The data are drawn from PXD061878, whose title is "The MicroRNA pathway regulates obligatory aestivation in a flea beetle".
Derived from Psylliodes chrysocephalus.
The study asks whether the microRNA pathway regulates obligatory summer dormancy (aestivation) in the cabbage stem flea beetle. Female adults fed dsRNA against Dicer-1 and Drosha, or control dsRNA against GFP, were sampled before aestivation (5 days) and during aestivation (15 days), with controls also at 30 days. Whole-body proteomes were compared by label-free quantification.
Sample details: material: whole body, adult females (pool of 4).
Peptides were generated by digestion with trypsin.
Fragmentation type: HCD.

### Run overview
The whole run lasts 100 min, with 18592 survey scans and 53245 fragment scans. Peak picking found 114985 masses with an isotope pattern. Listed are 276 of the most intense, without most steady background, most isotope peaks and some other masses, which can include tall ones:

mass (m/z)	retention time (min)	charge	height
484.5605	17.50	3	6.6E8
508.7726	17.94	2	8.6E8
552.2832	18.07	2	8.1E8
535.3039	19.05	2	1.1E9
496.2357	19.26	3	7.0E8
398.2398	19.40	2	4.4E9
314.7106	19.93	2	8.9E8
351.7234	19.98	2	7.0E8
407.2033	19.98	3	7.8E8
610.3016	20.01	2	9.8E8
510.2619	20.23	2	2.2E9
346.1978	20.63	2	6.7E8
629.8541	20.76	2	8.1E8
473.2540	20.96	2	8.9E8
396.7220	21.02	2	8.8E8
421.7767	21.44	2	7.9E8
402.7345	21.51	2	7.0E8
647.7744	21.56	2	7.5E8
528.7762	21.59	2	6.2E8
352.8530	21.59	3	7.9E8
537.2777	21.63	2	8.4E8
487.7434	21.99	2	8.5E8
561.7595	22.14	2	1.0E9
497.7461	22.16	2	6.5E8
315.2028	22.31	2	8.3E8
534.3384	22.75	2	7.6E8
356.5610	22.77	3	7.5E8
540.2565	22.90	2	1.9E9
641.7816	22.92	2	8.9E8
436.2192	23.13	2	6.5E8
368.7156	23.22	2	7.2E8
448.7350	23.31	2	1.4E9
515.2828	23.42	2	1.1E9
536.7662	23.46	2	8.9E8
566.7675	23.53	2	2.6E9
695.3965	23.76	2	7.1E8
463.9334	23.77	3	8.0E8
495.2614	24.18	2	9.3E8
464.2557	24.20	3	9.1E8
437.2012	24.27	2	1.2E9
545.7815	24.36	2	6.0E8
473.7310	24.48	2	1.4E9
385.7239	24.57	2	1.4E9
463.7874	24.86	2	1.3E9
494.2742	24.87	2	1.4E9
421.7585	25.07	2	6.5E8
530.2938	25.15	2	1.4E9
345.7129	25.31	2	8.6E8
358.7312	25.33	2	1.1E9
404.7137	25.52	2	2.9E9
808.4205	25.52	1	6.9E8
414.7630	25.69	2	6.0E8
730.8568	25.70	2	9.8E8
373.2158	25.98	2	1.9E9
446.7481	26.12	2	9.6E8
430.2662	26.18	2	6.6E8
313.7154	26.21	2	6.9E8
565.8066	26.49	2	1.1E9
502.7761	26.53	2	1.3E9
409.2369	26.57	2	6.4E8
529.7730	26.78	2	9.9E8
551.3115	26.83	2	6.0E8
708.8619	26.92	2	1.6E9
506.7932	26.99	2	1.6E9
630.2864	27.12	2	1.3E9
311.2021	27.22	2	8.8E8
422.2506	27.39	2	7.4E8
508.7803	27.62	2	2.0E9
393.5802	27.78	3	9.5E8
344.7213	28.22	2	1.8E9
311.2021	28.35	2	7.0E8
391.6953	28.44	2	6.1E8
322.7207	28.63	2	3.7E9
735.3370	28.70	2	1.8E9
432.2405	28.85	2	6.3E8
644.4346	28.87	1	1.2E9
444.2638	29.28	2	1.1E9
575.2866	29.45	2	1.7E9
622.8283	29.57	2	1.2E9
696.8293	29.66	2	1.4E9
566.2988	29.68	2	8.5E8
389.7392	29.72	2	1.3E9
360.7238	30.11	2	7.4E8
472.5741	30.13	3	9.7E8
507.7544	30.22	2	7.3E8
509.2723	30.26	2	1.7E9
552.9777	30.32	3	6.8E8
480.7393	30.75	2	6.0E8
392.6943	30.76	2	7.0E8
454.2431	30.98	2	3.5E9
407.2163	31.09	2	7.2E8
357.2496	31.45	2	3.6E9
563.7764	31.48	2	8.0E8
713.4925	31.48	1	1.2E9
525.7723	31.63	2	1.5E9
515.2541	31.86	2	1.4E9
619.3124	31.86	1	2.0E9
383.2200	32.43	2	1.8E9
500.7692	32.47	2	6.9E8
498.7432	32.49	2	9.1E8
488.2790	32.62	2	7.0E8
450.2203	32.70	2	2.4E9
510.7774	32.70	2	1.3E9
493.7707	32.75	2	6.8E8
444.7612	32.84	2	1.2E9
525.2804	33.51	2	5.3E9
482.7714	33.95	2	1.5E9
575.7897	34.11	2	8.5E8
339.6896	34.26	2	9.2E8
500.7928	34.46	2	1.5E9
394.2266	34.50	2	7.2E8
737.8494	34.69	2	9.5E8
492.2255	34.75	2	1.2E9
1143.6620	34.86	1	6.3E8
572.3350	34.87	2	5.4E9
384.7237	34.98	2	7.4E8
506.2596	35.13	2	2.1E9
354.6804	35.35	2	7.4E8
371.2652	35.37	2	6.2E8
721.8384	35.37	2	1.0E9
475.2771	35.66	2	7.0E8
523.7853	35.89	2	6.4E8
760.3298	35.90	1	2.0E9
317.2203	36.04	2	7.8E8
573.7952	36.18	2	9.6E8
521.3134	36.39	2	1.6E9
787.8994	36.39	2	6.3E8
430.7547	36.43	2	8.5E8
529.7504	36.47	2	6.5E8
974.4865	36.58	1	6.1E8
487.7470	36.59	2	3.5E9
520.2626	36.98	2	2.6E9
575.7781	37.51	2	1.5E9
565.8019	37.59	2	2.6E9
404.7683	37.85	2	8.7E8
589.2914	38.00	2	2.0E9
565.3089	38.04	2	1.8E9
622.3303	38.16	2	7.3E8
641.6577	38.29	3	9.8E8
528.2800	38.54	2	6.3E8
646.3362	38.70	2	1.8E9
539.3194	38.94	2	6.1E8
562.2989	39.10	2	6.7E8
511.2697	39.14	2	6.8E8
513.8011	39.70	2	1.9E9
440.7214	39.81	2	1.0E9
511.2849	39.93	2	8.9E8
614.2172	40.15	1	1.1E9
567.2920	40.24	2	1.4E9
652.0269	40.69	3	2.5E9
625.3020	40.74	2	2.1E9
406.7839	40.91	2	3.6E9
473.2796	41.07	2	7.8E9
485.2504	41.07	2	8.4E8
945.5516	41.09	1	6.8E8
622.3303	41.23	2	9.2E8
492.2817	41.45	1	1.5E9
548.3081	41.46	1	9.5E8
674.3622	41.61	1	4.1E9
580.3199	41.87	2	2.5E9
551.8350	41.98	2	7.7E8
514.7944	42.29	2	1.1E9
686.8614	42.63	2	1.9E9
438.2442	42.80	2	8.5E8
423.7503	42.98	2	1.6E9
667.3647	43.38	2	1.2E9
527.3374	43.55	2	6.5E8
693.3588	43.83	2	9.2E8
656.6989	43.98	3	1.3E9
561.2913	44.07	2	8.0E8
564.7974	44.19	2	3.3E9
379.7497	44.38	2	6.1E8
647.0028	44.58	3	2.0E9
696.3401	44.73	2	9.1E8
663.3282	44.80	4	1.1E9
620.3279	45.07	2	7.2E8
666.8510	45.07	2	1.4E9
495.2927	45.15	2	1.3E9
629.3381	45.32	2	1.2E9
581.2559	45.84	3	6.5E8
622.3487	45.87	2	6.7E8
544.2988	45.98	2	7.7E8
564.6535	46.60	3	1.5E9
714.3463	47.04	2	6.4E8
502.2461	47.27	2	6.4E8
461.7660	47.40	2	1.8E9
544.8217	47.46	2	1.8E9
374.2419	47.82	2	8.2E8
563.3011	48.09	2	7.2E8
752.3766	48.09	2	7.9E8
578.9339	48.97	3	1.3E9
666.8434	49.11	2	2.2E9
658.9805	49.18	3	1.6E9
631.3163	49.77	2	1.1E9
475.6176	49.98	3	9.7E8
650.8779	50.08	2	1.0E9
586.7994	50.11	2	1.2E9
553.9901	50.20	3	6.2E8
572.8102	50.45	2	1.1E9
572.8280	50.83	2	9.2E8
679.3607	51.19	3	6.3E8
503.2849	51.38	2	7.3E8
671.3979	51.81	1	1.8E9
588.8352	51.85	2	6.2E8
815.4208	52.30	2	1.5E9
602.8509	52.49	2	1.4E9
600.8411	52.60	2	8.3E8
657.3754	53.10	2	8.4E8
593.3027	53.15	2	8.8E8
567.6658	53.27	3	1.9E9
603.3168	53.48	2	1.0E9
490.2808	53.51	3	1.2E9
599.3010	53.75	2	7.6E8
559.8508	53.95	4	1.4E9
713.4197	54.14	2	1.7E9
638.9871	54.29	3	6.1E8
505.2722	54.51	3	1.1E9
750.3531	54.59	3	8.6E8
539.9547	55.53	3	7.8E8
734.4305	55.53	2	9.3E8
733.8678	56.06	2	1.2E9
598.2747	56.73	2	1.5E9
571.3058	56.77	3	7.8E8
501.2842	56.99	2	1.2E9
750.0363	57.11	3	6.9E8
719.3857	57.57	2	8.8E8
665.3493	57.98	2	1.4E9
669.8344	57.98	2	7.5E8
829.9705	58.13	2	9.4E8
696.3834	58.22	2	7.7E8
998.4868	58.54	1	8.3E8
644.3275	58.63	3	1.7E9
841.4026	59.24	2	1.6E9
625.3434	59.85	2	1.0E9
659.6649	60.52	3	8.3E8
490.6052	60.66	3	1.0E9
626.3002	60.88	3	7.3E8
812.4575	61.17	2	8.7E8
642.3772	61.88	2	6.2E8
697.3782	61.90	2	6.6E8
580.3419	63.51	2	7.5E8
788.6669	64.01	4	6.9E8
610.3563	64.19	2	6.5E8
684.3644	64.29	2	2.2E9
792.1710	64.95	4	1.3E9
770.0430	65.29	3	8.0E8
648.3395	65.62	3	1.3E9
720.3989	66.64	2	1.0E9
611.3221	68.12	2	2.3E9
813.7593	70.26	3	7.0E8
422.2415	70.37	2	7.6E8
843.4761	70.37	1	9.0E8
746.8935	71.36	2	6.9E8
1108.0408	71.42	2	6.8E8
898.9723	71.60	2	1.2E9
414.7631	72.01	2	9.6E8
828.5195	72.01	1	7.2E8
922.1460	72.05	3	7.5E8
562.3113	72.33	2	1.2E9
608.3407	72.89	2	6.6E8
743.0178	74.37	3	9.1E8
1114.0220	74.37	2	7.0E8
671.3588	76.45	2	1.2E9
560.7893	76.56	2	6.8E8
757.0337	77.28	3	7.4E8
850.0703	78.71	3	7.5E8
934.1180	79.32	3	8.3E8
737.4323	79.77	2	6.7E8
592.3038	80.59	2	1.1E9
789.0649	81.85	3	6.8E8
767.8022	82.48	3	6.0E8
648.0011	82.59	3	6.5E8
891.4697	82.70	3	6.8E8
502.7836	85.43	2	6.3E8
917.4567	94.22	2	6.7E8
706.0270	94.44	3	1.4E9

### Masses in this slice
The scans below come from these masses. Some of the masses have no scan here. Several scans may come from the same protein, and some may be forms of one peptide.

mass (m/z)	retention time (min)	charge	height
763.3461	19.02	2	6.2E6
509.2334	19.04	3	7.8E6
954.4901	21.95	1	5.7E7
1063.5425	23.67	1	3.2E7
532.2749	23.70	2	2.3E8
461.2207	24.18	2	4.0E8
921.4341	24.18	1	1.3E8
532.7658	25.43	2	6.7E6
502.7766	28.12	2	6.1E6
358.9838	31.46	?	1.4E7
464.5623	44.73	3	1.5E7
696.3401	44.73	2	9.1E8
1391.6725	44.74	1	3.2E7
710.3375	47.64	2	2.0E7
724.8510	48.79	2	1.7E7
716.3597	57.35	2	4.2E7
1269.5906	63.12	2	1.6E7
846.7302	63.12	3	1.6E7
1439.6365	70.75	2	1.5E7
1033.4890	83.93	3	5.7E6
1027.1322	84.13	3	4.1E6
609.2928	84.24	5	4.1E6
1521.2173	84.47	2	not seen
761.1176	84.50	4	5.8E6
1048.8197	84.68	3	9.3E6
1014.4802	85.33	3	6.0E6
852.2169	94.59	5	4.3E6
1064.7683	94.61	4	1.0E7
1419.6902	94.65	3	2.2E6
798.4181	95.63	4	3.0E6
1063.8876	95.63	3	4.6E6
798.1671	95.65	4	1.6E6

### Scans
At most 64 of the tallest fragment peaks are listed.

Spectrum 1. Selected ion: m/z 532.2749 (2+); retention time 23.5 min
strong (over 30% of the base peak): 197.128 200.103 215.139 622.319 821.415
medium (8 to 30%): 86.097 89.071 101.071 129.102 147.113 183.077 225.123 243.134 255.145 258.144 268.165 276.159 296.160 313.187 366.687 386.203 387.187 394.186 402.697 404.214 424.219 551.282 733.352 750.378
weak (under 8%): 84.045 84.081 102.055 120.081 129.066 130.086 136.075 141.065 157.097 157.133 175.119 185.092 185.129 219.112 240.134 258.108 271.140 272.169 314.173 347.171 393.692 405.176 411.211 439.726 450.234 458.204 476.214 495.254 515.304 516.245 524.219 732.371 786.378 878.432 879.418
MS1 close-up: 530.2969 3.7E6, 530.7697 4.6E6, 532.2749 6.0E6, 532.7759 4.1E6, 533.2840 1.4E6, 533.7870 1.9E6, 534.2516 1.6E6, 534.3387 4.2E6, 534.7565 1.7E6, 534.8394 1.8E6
Assignment: ELAQAFQEK
Confidence: very strong
Competing matches: n/a
From: Uncharacterized protein (PSYICH_LOCUS2365, A0A9P0CK82)
Assigned peaks: y1 147.11, y3 404.21, y4 551.28, y5 622.32, y6 750.38, y7 821.42, y7++ 411.21, b2 243.13, b3 314.17, y1-H2O 129.10, y1-NH3 130.09, y2-H2O 258.14, y3-H2O 386.20, y3-NH3 387.19, y6-H2O 732.37, y6-NH3 733.35, y6-H2O++ 366.69, y7-NH3++ 402.70, b2-H2O 225.12, b3-H2O 296.16, b4-H2O 424.22, b5-H2O 495.25, a1 102.06, a2 215.14, internal-LA-CO 157.13, internal-LA 185.13, internal-AQ 200.10, internal-AF 219.11, internal-QE 258.11, internal-AQA 271.14, internal-LAQ 313.19, internal-QAF 347.17, internal-FQE 405.18, internal-AFQE 476.21, imm. E-H2O 84.05, imm. K-NH3 84.08, imm. L/I 86.10, imm. Q 101.07, imm. F 120.08

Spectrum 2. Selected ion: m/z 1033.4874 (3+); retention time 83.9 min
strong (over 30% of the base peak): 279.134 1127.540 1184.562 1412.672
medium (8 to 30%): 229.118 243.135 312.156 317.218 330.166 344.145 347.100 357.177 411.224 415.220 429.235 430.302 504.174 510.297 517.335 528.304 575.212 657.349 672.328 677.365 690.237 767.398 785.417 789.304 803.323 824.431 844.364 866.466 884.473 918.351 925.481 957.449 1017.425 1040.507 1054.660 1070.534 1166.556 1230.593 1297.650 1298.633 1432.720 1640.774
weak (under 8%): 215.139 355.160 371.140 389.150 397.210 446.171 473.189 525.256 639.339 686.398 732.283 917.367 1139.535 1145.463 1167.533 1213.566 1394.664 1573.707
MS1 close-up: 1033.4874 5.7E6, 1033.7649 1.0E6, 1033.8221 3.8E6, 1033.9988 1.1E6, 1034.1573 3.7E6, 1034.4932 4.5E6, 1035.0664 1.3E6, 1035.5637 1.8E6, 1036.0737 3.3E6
Assignment: no confident match

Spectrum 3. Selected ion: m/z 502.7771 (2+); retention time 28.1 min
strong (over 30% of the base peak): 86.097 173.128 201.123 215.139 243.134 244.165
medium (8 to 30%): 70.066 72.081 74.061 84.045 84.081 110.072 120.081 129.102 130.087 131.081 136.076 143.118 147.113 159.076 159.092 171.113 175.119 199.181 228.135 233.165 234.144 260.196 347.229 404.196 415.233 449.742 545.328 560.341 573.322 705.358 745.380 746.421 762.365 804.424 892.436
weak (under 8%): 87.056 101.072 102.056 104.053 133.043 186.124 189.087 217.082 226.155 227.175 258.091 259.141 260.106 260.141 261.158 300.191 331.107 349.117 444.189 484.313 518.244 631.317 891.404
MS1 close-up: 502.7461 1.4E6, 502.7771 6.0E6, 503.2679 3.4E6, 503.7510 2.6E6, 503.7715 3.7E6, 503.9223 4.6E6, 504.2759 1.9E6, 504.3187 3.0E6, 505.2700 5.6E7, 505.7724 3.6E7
Assignment: SLVC(cam)STLPK
Confidence: very strong
Competing matches: n/a
From: Uncharacterized protein (PSYICH_LOCUS2365, A0A9P0CK82)
Assigned peaks: y1 147.11, y2 244.17, y5 545.33, y6 705.36, y7 804.42, b2 201.12, b3 300.19, y1-H2O 129.10, y1-NH3 130.09, y2-H2O 226.16, a2 173.13, internal-ST 189.09, internal-TL 215.14, internal-VC(cam) 260.11, internal-C(cam)ST-H2O 331.11, internal-C(cam)ST 349.12, imm. P 70.07, imm. V 72.08, imm. T 74.06, imm. K-NH3 84.08, imm. L/I 86.10, imm. C(cam) 133.04

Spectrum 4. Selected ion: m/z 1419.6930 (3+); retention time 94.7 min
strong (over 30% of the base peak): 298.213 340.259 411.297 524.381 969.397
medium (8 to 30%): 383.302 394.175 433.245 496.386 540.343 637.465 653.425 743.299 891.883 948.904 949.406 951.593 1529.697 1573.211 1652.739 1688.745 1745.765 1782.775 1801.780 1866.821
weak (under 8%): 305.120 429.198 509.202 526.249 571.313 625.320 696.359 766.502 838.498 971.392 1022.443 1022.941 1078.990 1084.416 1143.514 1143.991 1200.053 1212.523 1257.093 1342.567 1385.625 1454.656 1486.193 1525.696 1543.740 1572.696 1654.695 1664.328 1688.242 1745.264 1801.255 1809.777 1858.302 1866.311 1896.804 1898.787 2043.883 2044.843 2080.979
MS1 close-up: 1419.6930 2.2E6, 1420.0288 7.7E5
Assignment: IILAIIENAC(cam)SSTVEEILELFNPC(cam)ALEKDPESFDSC(cam)K at M+2
Confidence: strong
Competing matches: n/a
From: Uncharacterized protein (PSYICH_LOCUS2365, A0A9P0CK82)
Assigned peaks: y3 394.18, y4 509.20, y6 743.30, y8 969.40, y9 1084.42, y10 1212.52, y12 1454.66, y13 1525.70, y15 1782.78, y15++ 891.88, y16 1896.80, y16++ 948.90, y17 2043.88, y17++ 1022.44, y18++ 1078.99, y19++ 1143.51, y20++ 1200.05, y23++ 1385.63, y27++ 1572.70, y28++ 1652.74, y29++ 1688.24, y30++ 1745.26, y31++ 1809.78, y32++ 1866.31, b3 340.26, b4 411.30, b5 524.38, b6 637.47, b7 766.50, b9 951.59, y31-NH3++ 1801.26, a4 383.30, a5 496.39, internal-ILA 298.21, y16++ iso1 949.41, y17++ iso1 1022.94, y27++ iso1 1573.21, y29++ iso1 1688.75, y30++ iso1 1745.77, y32++ iso1 1866.82

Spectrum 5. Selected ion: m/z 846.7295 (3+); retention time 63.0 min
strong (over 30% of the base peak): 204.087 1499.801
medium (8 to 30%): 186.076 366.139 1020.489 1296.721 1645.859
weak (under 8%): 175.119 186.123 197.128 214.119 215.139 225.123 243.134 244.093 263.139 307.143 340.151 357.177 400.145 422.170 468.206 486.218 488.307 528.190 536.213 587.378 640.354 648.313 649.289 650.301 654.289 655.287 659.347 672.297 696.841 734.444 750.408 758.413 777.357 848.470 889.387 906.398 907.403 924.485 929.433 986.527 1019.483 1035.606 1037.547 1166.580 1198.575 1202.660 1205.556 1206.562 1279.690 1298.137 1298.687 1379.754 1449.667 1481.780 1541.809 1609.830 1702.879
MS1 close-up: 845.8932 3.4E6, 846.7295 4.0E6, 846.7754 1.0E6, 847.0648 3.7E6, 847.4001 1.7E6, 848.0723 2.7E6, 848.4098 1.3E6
Assignment: FN(HexNAc3Hex3Fuc1)STLFVDIIK
Confidence: strong
Competing matches: n/a
From: Uncharacterized protein (PSYICH_LOCUS2365, A0A9P0CK82)
Assigned peaks: y4 488.31, y5 587.38, y6 734.44, y9 1035.61, ox HexNAc-H2O 186.08, ox HexNAc 204.09, ox HexHexNAc 366.14, ox Hex2HexNAc 528.19, Y1++ 750.41, Y0 1296.72, Y1 1499.80, Y1+Fuc 1645.86, Y2 1702.88, internal-TL-H2O 197.13, internal-TL 215.14

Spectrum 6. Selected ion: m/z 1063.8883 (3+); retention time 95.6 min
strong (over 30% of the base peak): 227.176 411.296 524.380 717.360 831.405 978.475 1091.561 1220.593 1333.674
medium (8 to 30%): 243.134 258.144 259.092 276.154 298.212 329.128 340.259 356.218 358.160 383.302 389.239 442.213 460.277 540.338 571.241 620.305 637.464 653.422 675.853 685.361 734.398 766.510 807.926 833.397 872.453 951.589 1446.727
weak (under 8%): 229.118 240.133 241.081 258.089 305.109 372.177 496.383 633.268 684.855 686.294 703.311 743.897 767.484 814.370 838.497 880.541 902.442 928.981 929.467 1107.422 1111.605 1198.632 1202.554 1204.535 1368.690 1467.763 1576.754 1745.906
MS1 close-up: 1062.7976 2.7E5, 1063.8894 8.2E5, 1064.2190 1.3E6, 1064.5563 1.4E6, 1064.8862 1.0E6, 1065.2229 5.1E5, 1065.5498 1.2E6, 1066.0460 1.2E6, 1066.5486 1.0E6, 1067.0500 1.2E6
Assignment: IILAIIENAC(cam)SSTVEEILELFNPC(cam)ALEK
Confidence: very strong
Competing matches: n/a
From: Uncharacterized protein (PSYICH_LOCUS2365, A0A9P0CK82)
Assigned peaks: y2 276.15, y3 389.24, y4 460.28, y5 620.31, y6 717.36, y7 831.41, y8 978.48, y9 1091.56, y10 1220.59, y11 1333.67, b2 227.18, b3 340.26, b4 411.30, b5 524.38, b6 637.46, b7 766.51, b8 880.54, b9 951.59, b10 1111.61, b11 1198.63, y2-H2O 258.14, y7-NH3 814.37, b14-H2O 1467.76, a4 383.30, a5 496.38, internal-VE 229.12, internal-EE-H2O 241.08, internal-IE 243.13, internal-PC(cam) 258.09, internal-EE 259.09, internal-ILA 298.21, internal-PC(cam)A 329.13, internal-IIE 356.22, internal-VEE 358.16, internal-EEI 372.18, internal-PC(cam)AL 442.21

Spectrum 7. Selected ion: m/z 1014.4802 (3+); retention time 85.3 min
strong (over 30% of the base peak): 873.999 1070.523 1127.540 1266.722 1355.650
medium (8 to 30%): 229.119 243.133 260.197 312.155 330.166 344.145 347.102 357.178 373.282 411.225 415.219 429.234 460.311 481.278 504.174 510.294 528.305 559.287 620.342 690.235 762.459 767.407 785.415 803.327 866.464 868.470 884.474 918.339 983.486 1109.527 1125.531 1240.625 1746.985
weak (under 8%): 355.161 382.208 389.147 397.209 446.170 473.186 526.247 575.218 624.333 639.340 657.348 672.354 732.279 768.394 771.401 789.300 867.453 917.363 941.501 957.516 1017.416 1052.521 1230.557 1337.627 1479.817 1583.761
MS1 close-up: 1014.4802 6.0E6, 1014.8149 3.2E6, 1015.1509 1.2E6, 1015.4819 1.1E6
Assignment: IESVVEQVGEC(cam)VEDIDLGSDTFC(cam)SLIK
Confidence: very strong
Competing matches: n/a
From: Uncharacterized protein (PSYICH_LOCUS2365, A0A9P0CK82)
Assigned peaks: y2 260.20, y3 373.28, y4 460.31, y5 620.34, y6 767.41, y7 868.47, y8 983.49, y10 1127.54, y11 1240.63, y12 1355.65, y14 1583.76, b2 243.13, b3 330.17, b4 429.23, b5 528.31, b6 657.35, b7 785.42, b8 884.47, b9 941.50, b10 1070.52, b11 1230.56, y10-H2O 1109.53, y12-H2O 1337.63, b3-H2O 312.16, b4-H2O 411.23, b5-H2O 510.29, b6-H2O 639.34, b8-H2O 866.46, b8-NH3 867.45, b10-H2O 1052.52, internal-VE 229.12, internal-VED 344.15, internal-GEC(cam) 347.10, internal-VEQ 357.18, internal-EC(cam)V 389.15, internal-ESVV 415.22, internal-VGEC(cam) 446.17, internal-EDID 473.19, internal-C(cam)VED 504.17

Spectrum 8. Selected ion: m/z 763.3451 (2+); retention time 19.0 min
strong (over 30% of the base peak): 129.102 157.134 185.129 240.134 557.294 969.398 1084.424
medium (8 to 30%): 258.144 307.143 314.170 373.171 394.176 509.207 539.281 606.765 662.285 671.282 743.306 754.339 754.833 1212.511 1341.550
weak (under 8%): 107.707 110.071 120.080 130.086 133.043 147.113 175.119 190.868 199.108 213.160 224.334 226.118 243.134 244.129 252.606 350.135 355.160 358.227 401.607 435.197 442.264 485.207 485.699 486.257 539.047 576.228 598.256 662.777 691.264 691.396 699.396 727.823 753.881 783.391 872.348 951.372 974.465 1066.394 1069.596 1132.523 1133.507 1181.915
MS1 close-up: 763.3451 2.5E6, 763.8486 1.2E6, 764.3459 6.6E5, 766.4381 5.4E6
Assignment: ALEKDPESFDSC(cam)K
Confidence: very strong
Competing matches: n/a
From: Uncharacterized protein (PSYICH_LOCUS2365, A0A9P0CK82)
Assigned peaks: y1 147.11, y2 307.14, y3 394.18, y4 509.21, y6 743.31, y7 872.35, y8 969.40, y8++ 485.21, y9 1084.42, y10 1212.51, y10++ 606.77, y11 1341.55, y11++ 671.28, y12++ 727.82, b2 185.13, b3 314.17, b4 442.26, b5 557.29, b7 783.39, b10 1132.52, y1-H2O 129.10, y1-NH3 130.09, y10-NH3++ 598.26, y11-H2O++ 662.29, y11-NH3++ 662.78, b5-H2O 539.28, a2 157.13, precursor-H2O++ 754.34, precursor-NH3++ 754.83, internal-EK-H2O 240.13, internal-LE 243.13, internal-KD 244.13, internal-EK 258.14, internal-SFD 350.14, internal-EKD-H2O 355.16, internal-EKD 373.17, internal-LEKD 486.26, internal-PESFD 576.23, imm. F 120.08, imm. C(cam) 133.04

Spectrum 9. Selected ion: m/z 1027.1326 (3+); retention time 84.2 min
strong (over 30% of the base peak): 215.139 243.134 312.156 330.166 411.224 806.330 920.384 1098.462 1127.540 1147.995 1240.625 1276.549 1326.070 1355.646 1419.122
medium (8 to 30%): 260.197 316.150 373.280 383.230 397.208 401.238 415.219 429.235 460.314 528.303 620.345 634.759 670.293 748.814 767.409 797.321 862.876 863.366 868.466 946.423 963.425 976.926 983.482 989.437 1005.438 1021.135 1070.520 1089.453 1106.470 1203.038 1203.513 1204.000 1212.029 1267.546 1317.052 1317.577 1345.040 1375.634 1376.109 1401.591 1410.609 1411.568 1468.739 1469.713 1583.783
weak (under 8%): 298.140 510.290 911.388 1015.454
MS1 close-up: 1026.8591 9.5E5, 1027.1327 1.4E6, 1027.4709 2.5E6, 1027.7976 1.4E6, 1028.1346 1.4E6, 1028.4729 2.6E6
Relative to scan 7, this peptide measures about 37.96 Da heavier. Recurring here: scan 7's y4, y5, y6, y7, y8, y10, y11 and y12.
Assignment: IESVVEQVGEC(cam)VEDIDLGSDTFC(cam)SLIK with a calcium ion in place of two protons (+37.947 Da) (unlocalised)
Confidence: strong
Competing matches: n/a
From: Uncharacterized protein (PSYICH_LOCUS2365, A0A9P0CK82)
Assigned peaks: y2 260.20, y3 373.28, y4 460.31, y5 620.35, y6 767.41, y7 868.47, y8 983.48, y9 1070.52, y10 1127.54, y11 1240.63, y12 1355.65, y13 1468.74, y19++ 1098.46, y20++ 1148.00, y21++ 1212.03, y22++ 1276.55, y23++ 1326.07, y25++ 1419.12, y25+++ 946.42, y26+++ 989.44, b2 243.13, b3 330.17, b4 429.24, b5 528.30, y19-H2O++ 1089.45, y21-NH3++ 1203.51, y22-H2O++ 1267.55, y23-NH3++ 1317.58, y25-NH3++ 1410.61, b3-H2O 312.16, b4-H2O 411.22, b5-H2O 510.29, a2 215.14, a4 401.24, precursor-H2O+++ 1021.14, internal-ESV-H2O 298.14, internal-ESV 316.15, internal-ESVV 415.22

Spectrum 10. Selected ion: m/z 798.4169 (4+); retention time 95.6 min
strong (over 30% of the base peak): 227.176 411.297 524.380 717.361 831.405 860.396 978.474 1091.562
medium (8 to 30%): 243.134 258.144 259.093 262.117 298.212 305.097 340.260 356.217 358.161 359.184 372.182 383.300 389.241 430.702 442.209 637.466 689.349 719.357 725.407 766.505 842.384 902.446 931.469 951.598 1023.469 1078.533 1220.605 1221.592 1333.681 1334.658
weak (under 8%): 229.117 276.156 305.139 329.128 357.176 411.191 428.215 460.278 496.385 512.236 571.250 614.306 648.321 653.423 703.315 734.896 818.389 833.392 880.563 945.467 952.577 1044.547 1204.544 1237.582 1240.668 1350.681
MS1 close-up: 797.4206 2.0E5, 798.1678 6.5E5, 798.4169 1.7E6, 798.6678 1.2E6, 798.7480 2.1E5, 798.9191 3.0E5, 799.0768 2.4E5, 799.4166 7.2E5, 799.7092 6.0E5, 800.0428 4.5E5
Assignment: IILAIIENAC(cam)SSTVEEILELFNPC(cam)ALEK at M+1
Confidence: very strong
Competing matches: n/a
From: Uncharacterized protein (PSYICH_LOCUS2365, A0A9P0CK82)
Assigned peaks: y2 276.16, y3 389.24, y4 460.28, y6 717.36, y6++ 359.18, y7 831.41, y8 978.47, y9 1091.56, y10 1220.61, y11 1333.68, b2 227.18, b3 340.26, b4 411.30, b5 524.38, b6 637.47, b7 766.51, b9 951.60, y2-H2O 258.14, a4 383.30, a5 496.39, internal-VE 229.12, internal-IE 243.13, internal-EE 259.09, internal-FN 262.12, internal-ILA 298.21, internal-PC(cam)A 329.13, internal-IIE 356.22, internal-IEN 357.18, internal-VEE 358.16, internal-IENA 428.22, internal-PC(cam)AL 442.21

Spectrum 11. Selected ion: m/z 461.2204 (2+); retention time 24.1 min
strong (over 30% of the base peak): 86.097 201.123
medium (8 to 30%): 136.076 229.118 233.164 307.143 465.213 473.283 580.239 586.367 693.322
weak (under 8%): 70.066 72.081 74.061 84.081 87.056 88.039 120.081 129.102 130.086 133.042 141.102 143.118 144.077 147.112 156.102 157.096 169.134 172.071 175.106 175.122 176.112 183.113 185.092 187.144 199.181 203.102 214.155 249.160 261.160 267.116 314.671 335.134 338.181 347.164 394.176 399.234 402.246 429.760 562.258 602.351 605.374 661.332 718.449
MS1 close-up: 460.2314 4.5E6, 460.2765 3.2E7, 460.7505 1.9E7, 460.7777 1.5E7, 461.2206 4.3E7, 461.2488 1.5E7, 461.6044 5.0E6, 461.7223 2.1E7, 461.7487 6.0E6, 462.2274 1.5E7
Assignment: DILDASC(cam)K
Confidence: very strong
Competing matches: n/a
From: Uncharacterized protein (PSYICH_LOCUS2365, A0A9P0CK82)
Assigned peaks: y1 147.11, y2 307.14, y3 394.18, y4 465.21, y5 580.24, y6 693.32, y6++ 347.16, b2 229.12, y1-H2O 129.10, y1-NH3 130.09, a1 88.04, a2 201.12, imm. K-NH3 84.08, imm. L/I 86.10, imm. C(cam) 133.04

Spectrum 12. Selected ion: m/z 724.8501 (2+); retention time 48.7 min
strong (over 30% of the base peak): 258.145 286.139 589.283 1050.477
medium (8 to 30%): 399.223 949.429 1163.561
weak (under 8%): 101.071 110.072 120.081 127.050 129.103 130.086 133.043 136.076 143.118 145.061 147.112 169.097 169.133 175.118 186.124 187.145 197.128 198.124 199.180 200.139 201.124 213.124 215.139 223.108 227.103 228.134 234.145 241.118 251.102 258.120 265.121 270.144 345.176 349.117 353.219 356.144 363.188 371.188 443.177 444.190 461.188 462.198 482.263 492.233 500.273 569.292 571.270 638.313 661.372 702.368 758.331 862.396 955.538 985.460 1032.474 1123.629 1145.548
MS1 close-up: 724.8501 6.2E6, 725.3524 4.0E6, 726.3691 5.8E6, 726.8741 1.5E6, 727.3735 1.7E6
Assignment: (cam)-DLITSC(cam)LPEESK
Confidence: moderate
Competing matches: n/a
From: Uncharacterized protein (PSYICH_LOCUS2365, A0A9P0CK82), if the peptide is right
Assigned peaks: y1 147.11, y2 234.15, y3 363.19, y4 492.23, y5 589.28, y6 702.37, y7 862.40, y8 949.43, y9 1050.48, y10 1163.56, b2 286.14, b3 399.22, b4 500.27, y1-H2O 129.10, y1-NH3 130.09, y3-H2O 345.18, y5-H2O 571.27, y9-H2O 1032.47, y10-H2O 1145.55, b4-H2O 482.26, b5-H2O 569.29, a1 145.06, a2 258.15, internal-IT-CO 187.15, internal-IT-H2O 197.13, internal-IT 215.14, internal-PE 227.10, internal-TSC(cam) 349.12, internal-PEE 356.14, internal-PEES 443.18, internal-ITSC(cam) 462.20, imm. C(cam) 133.04

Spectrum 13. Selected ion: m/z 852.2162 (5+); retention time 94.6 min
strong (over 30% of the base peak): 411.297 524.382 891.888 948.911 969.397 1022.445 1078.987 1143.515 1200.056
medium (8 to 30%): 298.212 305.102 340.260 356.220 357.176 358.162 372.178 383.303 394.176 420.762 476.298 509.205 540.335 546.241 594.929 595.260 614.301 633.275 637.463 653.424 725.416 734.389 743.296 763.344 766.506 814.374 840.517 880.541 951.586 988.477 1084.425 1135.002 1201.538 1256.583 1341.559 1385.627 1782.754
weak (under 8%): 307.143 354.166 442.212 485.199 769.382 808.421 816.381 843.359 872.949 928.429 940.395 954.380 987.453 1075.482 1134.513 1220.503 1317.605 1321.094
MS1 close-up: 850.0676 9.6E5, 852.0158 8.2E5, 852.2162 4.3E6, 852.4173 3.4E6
Assignment: IILAIIENAC(cam)SSTVEEILELFNPC(cam)ALEKDPESFDSC(cam)K at M+2
Confidence: very strong
Competing matches: n/a
From: Uncharacterized protein (PSYICH_LOCUS2365, A0A9P0CK82)
Assigned peaks: y2 307.14, y3 394.18, y4 509.21, y6 743.30, y8 969.40, y8++ 485.20, y9 1084.43, y11 1341.56, y13++ 763.34, y14++ 843.36, y15 1782.75, y15++ 891.89, y15+++ 594.93, y16++ 948.91, y17++ 1022.45, y18++ 1078.99, y19++ 1143.52, y20++ 1200.06, y21++ 1256.58, y22++ 1321.09, y23++ 1385.63, b3 340.26, b4 411.30, b5 524.38, b6 637.46, b7 766.51, b8 880.54, b9 951.59, y16-NH3++ 940.40, y19-H2O++ 1134.51, y19-NH3++ 1135.00, a4 383.30, internal-ILA 298.21, internal-EEI-H2O 354.17, internal-IIE 356.22, internal-IEN 357.18, internal-VEE 358.16, internal-EEI 372.18, internal-PC(cam)AL 442.21, y15+++ iso1 595.26

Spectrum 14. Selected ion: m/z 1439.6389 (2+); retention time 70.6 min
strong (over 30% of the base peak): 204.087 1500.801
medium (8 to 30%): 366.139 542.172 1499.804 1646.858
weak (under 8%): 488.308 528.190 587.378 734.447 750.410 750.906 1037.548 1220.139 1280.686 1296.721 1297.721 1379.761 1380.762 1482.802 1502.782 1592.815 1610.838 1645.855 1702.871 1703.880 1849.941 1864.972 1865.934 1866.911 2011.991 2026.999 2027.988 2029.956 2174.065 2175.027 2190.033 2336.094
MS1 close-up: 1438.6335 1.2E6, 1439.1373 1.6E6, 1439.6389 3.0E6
Assignment: FNSTLFVDIIK with an N-glycan of about 1582 Da, composition not settled
Confidence: strong
Competing matches: n/a
From: Uncharacterized protein (PSYICH_LOCUS2365, A0A9P0CK82)
Assigned peaks: y4 488.31, y5 587.38, y6 734.45, b9 1037.55, ox HexNAc 204.09, ox HexHexNAc 366.14, ox Hex2HexNAc 528.19, Y1++ 750.41, Y0 1296.72, Y1 1499.80, Y2 1702.87, Y4 2027.00, Y0 iso1 1297.72, Y1 iso1 1500.80

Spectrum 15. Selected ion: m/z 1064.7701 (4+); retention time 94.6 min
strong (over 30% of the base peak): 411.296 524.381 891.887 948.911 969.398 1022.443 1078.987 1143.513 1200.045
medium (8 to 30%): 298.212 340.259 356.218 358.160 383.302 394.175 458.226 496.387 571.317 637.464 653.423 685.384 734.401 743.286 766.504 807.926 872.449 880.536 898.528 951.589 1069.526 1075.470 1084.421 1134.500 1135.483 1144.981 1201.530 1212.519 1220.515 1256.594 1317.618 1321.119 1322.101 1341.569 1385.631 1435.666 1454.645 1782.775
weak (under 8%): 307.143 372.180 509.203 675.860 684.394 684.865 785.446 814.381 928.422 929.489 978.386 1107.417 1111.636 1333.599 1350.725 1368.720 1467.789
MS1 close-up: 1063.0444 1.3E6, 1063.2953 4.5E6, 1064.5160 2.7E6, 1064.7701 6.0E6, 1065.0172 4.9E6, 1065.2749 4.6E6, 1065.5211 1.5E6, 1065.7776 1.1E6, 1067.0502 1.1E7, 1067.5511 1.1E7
Assignment: IILAIIENAC(cam)SSTVEEILELFNPC(cam)ALEKDPESFDSC(cam)K at M+1
Confidence: very strong
Competing matches: n/a
From: Uncharacterized protein (PSYICH_LOCUS2365, A0A9P0CK82)
Assigned peaks: y2 307.14, y3 394.18, y4 509.20, y8 969.40, y9 1084.42, y10 1212.52, y11 1341.57, y12 1454.65, y15 1782.78, y15++ 891.89, y16++ 948.91, y17++ 1022.44, y18++ 1078.99, y19++ 1143.51, y20++ 1200.05, y21++ 1256.59, y22++ 1321.12, y23++ 1385.63, b3 340.26, b4 411.30, b5 524.38, b6 637.46, b7 766.50, b9 951.59, y19-H2O++ 1134.50, b13-H2O 1368.72, b14-H2O 1467.79, a4 383.30, a5 496.39, internal-ILA 298.21, internal-IIE 356.22, internal-VEE 358.16

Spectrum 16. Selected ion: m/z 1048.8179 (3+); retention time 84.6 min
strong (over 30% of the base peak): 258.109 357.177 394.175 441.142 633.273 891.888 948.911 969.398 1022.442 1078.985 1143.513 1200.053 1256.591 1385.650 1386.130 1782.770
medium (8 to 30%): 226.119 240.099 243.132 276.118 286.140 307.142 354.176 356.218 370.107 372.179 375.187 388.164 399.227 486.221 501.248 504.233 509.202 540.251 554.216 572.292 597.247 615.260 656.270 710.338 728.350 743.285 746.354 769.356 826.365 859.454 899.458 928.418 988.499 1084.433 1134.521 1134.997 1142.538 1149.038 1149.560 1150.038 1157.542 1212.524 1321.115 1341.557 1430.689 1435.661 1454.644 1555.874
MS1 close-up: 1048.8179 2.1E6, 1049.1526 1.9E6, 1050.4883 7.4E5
Relative to scan 8, the neutral mass is about 1618.76 Da heavier. Recurring here: scan 8's y2, y3, y4, y8, y9, y10 and y11.
Assignment: SSTVEEILELFNPC(cam)ALEKDPESFDSC(cam)K
Confidence: very strong
Competing matches: n/a
From: Uncharacterized protein (PSYICH_LOCUS2365, A0A9P0CK82)
Assigned peaks: y2 307.14, y3 394.18, y4 509.20, y5 656.27, y8 969.40, y9 1084.43, y10 1212.52, y11 1341.56, y12 1454.64, y15 1782.77, y15++ 891.89, y16++ 948.91, y17++ 1022.44, y18++ 1078.99, y19++ 1143.51, y20++ 1200.05, y21++ 1256.59, y22++ 1321.12, y23++ 1385.65, b3 276.12, b4 375.19, b5 504.23, b6 633.27, b7 746.35, b8 859.45, b9 988.50, y19-NH3++ 1135.00, b3-H2O 258.11, b4-H2O 357.18, b5-H2O 486.22, b6-H2O 615.26, b7-H2O 728.35, internal-EI 243.13, internal-EIL 356.22, internal-EEI 372.18

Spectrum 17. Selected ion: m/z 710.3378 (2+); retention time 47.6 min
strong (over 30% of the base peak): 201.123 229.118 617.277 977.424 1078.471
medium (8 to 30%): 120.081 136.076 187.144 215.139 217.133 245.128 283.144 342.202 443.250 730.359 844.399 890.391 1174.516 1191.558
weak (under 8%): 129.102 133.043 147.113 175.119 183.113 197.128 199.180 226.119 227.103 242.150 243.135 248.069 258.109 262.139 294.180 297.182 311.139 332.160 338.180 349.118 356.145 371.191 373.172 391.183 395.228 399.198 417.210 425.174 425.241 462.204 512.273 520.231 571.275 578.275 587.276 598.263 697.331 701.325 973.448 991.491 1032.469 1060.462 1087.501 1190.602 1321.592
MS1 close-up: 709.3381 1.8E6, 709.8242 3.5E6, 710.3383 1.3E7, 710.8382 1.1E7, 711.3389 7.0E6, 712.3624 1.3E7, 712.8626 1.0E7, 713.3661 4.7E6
Assignment: DLITSC(cam)LPEES(fo)K
Confidence: strong
Competing matches: n/a
From: Uncharacterized protein (PSYICH_LOCUS2365, A0A9P0CK82)
Assigned peaks: y1 147.11, y2 262.14, y3 391.18, y5 617.28, y6 730.36, y7 890.39, y8 977.42, y9 1078.47, y10 1191.56, b2 229.12, b3 342.20, b4 443.25, y1-H2O 129.10, y3-H2O 373.17, y9-H2O 1060.46, y10-H2O++ 587.28, b4-H2O 425.24, b5-H2O 512.27, a2 201.12, precursor-H2O++ 701.33, internal-IT-CO 187.14, internal-IT-H2O 197.13, internal-IT 215.14, internal-PE 227.10, internal-SC(cam) 248.07, internal-TSC(cam) 349.12, internal-PEE 356.15, internal-ITSC(cam) 462.20, imm. C(cam) 133.04

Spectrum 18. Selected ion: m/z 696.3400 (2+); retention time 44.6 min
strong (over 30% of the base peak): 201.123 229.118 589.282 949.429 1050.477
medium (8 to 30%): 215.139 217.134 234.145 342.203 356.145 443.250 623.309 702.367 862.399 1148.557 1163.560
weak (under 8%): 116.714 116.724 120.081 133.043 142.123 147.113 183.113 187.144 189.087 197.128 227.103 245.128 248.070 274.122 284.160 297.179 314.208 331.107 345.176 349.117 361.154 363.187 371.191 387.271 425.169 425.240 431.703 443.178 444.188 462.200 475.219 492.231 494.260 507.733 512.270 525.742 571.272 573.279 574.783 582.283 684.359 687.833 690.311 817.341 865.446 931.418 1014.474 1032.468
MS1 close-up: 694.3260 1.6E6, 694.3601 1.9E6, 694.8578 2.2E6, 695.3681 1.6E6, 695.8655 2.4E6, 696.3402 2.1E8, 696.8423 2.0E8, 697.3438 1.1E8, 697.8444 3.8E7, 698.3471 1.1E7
Relative to scan 17, the neutral mass is about 28.00 Da lighter. The peaks in common include scan 17's b2, b3, b4 and y1. Shifted by that mass: scan 17's y2 to 234.15, y3 to 363.19, y5 to 589.28, y6 to 702.37, y7 to 862.40.
Assignment: DLITSC(cam)LPEESK
Confidence: very strong
Competing matches: n/a
From: Uncharacterized protein (PSYICH_LOCUS2365, A0A9P0CK82)
Assigned peaks: y1 147.11, y2 234.15, y3 363.19, y4 492.23, y5 589.28, y6 702.37, y7 862.40, y7++ 431.70, y8 949.43, y8++ 475.22, y9 1050.48, y9++ 525.74, y10 1163.56, y10++ 582.28, b2 229.12, b3 342.20, b4 443.25, b6 690.31, y3-H2O 345.18, y5-H2O 571.27, y6-H2O 684.36, y8-H2O 931.42, y9-H2O 1032.47, y10-H2O++ 573.28, b4-H2O 425.24, b5-H2O 512.27, a2 201.12, a3 314.21, precursor-NH3++ 687.83, internal-IT-CO 187.14, internal-TS 189.09, internal-IT-H2O 197.13, internal-IT 215.14, internal-PE 227.10, internal-SC(cam) 248.07, internal-C(cam)L 274.12, internal-TSC(cam)-H2O 331.11, internal-TSC(cam) 349.12, internal-PEE 356.15, internal-SC(cam)L 361.15, internal-PEES 443.18, internal-ITSC(cam) 462.20, imm. C(cam) 133.04

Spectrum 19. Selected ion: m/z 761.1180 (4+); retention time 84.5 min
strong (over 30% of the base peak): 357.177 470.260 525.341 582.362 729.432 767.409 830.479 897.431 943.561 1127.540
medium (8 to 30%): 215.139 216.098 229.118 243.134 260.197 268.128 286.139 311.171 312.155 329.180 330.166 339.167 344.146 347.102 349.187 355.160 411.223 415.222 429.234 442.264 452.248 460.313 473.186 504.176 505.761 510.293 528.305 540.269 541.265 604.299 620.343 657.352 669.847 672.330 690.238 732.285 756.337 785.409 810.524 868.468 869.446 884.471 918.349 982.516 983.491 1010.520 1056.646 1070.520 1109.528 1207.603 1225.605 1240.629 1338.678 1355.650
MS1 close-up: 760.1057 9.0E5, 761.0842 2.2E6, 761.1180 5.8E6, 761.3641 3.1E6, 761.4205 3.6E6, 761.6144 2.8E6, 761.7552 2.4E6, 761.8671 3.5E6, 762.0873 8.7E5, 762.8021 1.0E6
Same neutral mass as scan 7, in a different charge state. Shared peaks include that scan's y4, y5, y6, y7, y8, y10, y11 and y12.
Assignment: IESVVEQVGEC(cam)VEDIDLGSDTFC(cam)SLIK
Confidence: strong
Competing matches: n/a
From: Uncharacterized protein (PSYICH_LOCUS2365, A0A9P0CK82)
Assigned peaks: y2 260.20, y4 460.31, y5 620.34, y6 767.41, y7 868.47, y8 983.49, y10 1127.54, y11 1240.63, y12 1355.65, b2 243.13, b3 330.17, b4 429.23, b5 528.31, b6 657.35, b7 785.41, b8 884.47, y10-H2O 1109.53, y16-H2O++ 897.43, b3-H2O 312.16, b4-H2O 411.22, b5-H2O 510.29, a2 215.14, internal-VGE-H2O 268.13, internal-VGE 286.14, internal-VEQ-H2O 339.17, internal-VED 344.15, internal-GEC(cam) 347.10, internal-VEQ 357.18, internal-ESVV 415.22, internal-EDID 473.19, internal-C(cam)VED 504.18

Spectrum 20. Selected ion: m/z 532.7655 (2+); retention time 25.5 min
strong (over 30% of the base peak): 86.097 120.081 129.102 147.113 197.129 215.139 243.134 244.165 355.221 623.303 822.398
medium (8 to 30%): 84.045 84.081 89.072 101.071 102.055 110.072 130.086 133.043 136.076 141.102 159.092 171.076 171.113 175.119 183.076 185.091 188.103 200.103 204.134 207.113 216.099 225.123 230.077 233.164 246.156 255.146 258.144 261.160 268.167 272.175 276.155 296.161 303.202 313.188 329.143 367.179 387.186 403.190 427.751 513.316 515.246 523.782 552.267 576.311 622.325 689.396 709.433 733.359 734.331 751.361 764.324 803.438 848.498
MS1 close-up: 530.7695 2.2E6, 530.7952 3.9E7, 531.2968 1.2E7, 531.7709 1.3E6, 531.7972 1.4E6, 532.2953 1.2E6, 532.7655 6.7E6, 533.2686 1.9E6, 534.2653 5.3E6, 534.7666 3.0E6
Relative to scan 1, the neutral mass is about 0.98 Da heavier. Shared peaks include scan 1's b2 and y1. Moved by the same mass: that scan's y4 to 552.27, y5 to 623.30, y6 to 751.36, y7 to 822.40.
Assignment: ELAQAFQ(deam)EK
Confidence: very strong
Competing matches: n/a
From: Uncharacterized protein (PSYICH_LOCUS2365, A0A9P0CK82)
Assigned peaks: y1 147.11, y2 276.16, y4 552.27, y5 623.30, y6 751.36, y7 822.40, b2 243.13, y1-H2O 129.10, y1-NH3 130.09, y2-H2O 258.14, y3-H2O 387.19, y6-NH3 734.33, y6-H2O++ 367.18, y7-NH3++ 403.19, b2-H2O 225.12, b3-H2O 296.16, a1 102.06, a2 215.14, internal-AQ 200.10, internal-LAQ 313.19, imm. E-H2O 84.05, imm. K-NH3 84.08, imm. L/I 86.10, imm. Q 101.07, imm. F 120.08

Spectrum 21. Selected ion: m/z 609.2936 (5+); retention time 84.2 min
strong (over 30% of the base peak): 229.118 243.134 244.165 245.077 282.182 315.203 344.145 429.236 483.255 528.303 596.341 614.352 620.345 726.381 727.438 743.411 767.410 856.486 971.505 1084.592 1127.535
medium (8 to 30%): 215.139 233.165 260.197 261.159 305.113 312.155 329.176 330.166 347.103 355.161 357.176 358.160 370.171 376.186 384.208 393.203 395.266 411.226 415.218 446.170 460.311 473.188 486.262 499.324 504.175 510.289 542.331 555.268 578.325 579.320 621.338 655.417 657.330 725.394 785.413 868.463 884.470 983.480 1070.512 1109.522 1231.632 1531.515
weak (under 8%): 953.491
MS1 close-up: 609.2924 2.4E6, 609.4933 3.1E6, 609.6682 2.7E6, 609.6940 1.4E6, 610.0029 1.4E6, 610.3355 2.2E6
Assignment: IESVVEQVGEC(cam)VEDIDLGSDTFC(cam)SLIK at M+1
Confidence: very strong
Competing matches: n/a
From: Uncharacterized protein (PSYICH_LOCUS2365, A0A9P0CK82)
Assigned peaks: y2 260.20, y4 460.31, y5 620.35, y6 767.41, y6++ 384.21, y7 868.46, y8 983.48, y9 1070.51, y10 1127.54, b2 243.13, b3 330.17, b4 429.24, b5 528.30, b7 785.41, b8 884.47, y10-H2O 1109.52, y10-H2O++ 555.27, b3-H2O 312.16, b4-H2O 411.23, b5-H2O 510.29, a2 215.14, internal-VED 344.15, internal-GEC(cam) 347.10, internal-VEQ 357.18, internal-EDI 358.16, internal-ESVV 415.22, internal-VGEC(cam) 446.17, internal-EDID 473.19, internal-C(cam)VED 504.18

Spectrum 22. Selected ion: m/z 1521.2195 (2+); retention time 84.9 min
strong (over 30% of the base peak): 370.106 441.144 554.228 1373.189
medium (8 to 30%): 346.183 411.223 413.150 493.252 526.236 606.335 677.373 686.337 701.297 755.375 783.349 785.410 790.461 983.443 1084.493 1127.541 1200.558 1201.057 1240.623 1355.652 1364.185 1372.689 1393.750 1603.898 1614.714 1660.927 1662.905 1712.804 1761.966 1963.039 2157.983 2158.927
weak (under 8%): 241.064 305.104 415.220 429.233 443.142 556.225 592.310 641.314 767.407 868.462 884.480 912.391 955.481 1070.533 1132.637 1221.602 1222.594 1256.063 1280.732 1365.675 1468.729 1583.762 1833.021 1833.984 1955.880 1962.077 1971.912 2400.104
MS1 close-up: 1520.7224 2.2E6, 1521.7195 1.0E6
The same neutral mass as scan 7, in a different charge state and at about the same time. Shared peaks include that scan's b8, b10, y6, y7, y10, y11, y12 and y14.
Assignment: IESVVEQVGEC(cam)VEDIDLGSDTFC(cam)SLIK
Confidence: very strong
Competing matches: n/a
From: Uncharacterized protein (PSYICH_LOCUS2365, A0A9P0CK82)
Assigned peaks: y6 767.41, y7 868.46, y10 1127.54, y11 1240.62, y12 1355.65, y13 1468.73, y14 1583.76, y15 1712.80, y19 2157.98, b4 429.23, b7 785.41, b8 884.48, b10 1070.53, b18 1971.91, y11-H2O 1222.59, b4-H2O 411.22

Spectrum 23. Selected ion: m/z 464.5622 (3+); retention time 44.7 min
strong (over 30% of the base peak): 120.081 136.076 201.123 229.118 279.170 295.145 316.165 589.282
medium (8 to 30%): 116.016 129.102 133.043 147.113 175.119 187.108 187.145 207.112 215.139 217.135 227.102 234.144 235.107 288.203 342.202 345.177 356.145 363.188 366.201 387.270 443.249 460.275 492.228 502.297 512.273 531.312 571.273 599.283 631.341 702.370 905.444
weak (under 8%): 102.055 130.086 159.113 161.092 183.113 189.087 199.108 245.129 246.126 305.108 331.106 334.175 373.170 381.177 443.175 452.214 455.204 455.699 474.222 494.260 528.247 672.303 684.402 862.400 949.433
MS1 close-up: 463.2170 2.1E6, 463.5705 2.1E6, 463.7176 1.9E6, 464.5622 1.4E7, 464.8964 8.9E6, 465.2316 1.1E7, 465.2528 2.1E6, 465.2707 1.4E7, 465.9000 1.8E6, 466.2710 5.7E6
Same neutral mass as scan 18, at another charge and at about the same time. The peaks in common include scan 18's y1, y2, y3, y4, y5, y6, y7 and y8.
Assignment: DLITSC(cam)LPEESK
Confidence: very strong
Competing matches: n/a
From: Uncharacterized protein (PSYICH_LOCUS2365, A0A9P0CK82)
Assigned peaks: y1 147.11, y2 234.14, y3 363.19, y4 492.23, y5 589.28, y5++ 295.15, y6 702.37, y7 862.40, y8 949.43, b2 229.12, b3 342.20, b4 443.25, y1-H2O 129.10, y1-NH3 130.09, y3-H2O 345.18, y4-H2O 474.22, y5-H2O 571.27, b5-H2O 512.27, b6-H2O 672.30, a2 201.12, internal-PEE 356.15, internal-PEES 443.18, imm. E 102.06, imm. C(cam) 133.04

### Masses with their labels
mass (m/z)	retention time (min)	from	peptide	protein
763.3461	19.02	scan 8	ALEKDPESFDSC(cam)K	Uncharacterized protein (A0A9P0CK82)
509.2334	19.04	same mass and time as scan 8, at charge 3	ALEKDPESFDSC(cam)K	Uncharacterized protein (A0A9P0CK82)
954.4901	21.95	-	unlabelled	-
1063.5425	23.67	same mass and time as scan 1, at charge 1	ELAQAFQEK	Uncharacterized protein (A0A9P0CK82)
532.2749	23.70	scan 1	ELAQAFQEK	Uncharacterized protein (A0A9P0CK82)
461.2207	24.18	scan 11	DILDASC(cam)K	Uncharacterized protein (A0A9P0CK82)
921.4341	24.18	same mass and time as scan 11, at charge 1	DILDASC(cam)K	Uncharacterized protein (A0A9P0CK82)
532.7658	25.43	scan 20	ELAQAFQ(deam)EK	Uncharacterized protein (A0A9P0CK82)
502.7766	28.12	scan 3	SLVC(cam)STLPK	Uncharacterized protein (A0A9P0CK82)
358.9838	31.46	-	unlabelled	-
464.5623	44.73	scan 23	DLITSC(cam)LPEESK	Uncharacterized protein (A0A9P0CK82)
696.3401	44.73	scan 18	DLITSC(cam)LPEESK	Uncharacterized protein (A0A9P0CK82)
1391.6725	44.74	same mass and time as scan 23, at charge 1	DLITSC(cam)LPEESK	Uncharacterized protein (A0A9P0CK82)
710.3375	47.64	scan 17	DLITSC(cam)LPEES(fo)K	Uncharacterized protein (A0A9P0CK82)
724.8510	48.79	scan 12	(cam)-DLITSC(cam)LPEESK (uncertain)	Uncharacterized protein (A0A9P0CK82), if the peptide is right
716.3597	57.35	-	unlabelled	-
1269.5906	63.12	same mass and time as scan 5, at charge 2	FN(HexNAc3Hex3Fuc1)STLFVDIIK	Uncharacterized protein (A0A9P0CK82)
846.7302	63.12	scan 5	FN(HexNAc3Hex3Fuc1)STLFVDIIK	Uncharacterized protein (A0A9P0CK82)
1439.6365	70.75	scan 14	FNSTLFVDIIK plus an N-glycan near 1582 Da; its composition is open	Uncharacterized protein (A0A9P0CK82)
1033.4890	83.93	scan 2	unlabelled	-
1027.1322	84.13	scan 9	IESVVEQVGEC(cam)VEDIDLGSDTFC(cam)SLIK + a calcium ion in place of two protons (+37.947 Da) (site open)	Uncharacterized protein (A0A9P0CK82)
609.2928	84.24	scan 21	IESVVEQVGEC(cam)VEDIDLGSDTFC(cam)SLIK at M+1	Uncharacterized protein (A0A9P0CK82)
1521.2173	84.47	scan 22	IESVVEQVGEC(cam)VEDIDLGSDTFC(cam)SLIK	Uncharacterized protein (A0A9P0CK82)
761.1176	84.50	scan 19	IESVVEQVGEC(cam)VEDIDLGSDTFC(cam)SLIK	Uncharacterized protein (A0A9P0CK82)
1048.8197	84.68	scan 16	SSTVEEILELFNPC(cam)ALEKDPESFDSC(cam)K	Uncharacterized protein (A0A9P0CK82)
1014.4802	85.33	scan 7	IESVVEQVGEC(cam)VEDIDLGSDTFC(cam)SLIK	Uncharacterized protein (A0A9P0CK82)
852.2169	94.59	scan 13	IILAIIENAC(cam)SSTVEEILELFNPC(cam)ALEKDPESFDSC(cam)K at M+2	Uncharacterized protein (A0A9P0CK82)
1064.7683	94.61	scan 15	IILAIIENAC(cam)SSTVEEILELFNPC(cam)ALEKDPESFDSC(cam)K at M+1	Uncharacterized protein (A0A9P0CK82)
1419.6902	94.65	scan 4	IILAIIENAC(cam)SSTVEEILELFNPC(cam)ALEKDPESFDSC(cam)K at M+2	Uncharacterized protein (A0A9P0CK82)
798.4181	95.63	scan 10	IILAIIENAC(cam)SSTVEEILELFNPC(cam)ALEK at M+1	Uncharacterized protein (A0A9P0CK82)
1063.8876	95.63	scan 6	IILAIIENAC(cam)SSTVEEILELFNPC(cam)ALEK	Uncharacterized protein (A0A9P0CK82)
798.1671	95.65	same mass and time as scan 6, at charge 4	IILAIIENAC(cam)SSTVEEILELFNPC(cam)ALEK	Uncharacterized protein (A0A9P0CK82)

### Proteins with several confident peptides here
- Scans 1, 3, 4, 5, 6, 7, 8, 9, 10, 11, 13, 14, 15, 16, 17, 18, 19, 20, 21, 22 and 23: 10 peptides of Uncharacterized protein (PSYICH_LOCUS2365, A0A9P0CK82). These scans cover residues 34-53, 69-95, 107-118, 127-163, 180-188 and 195-202 of its 231 residues. Scan 12 may belong here too.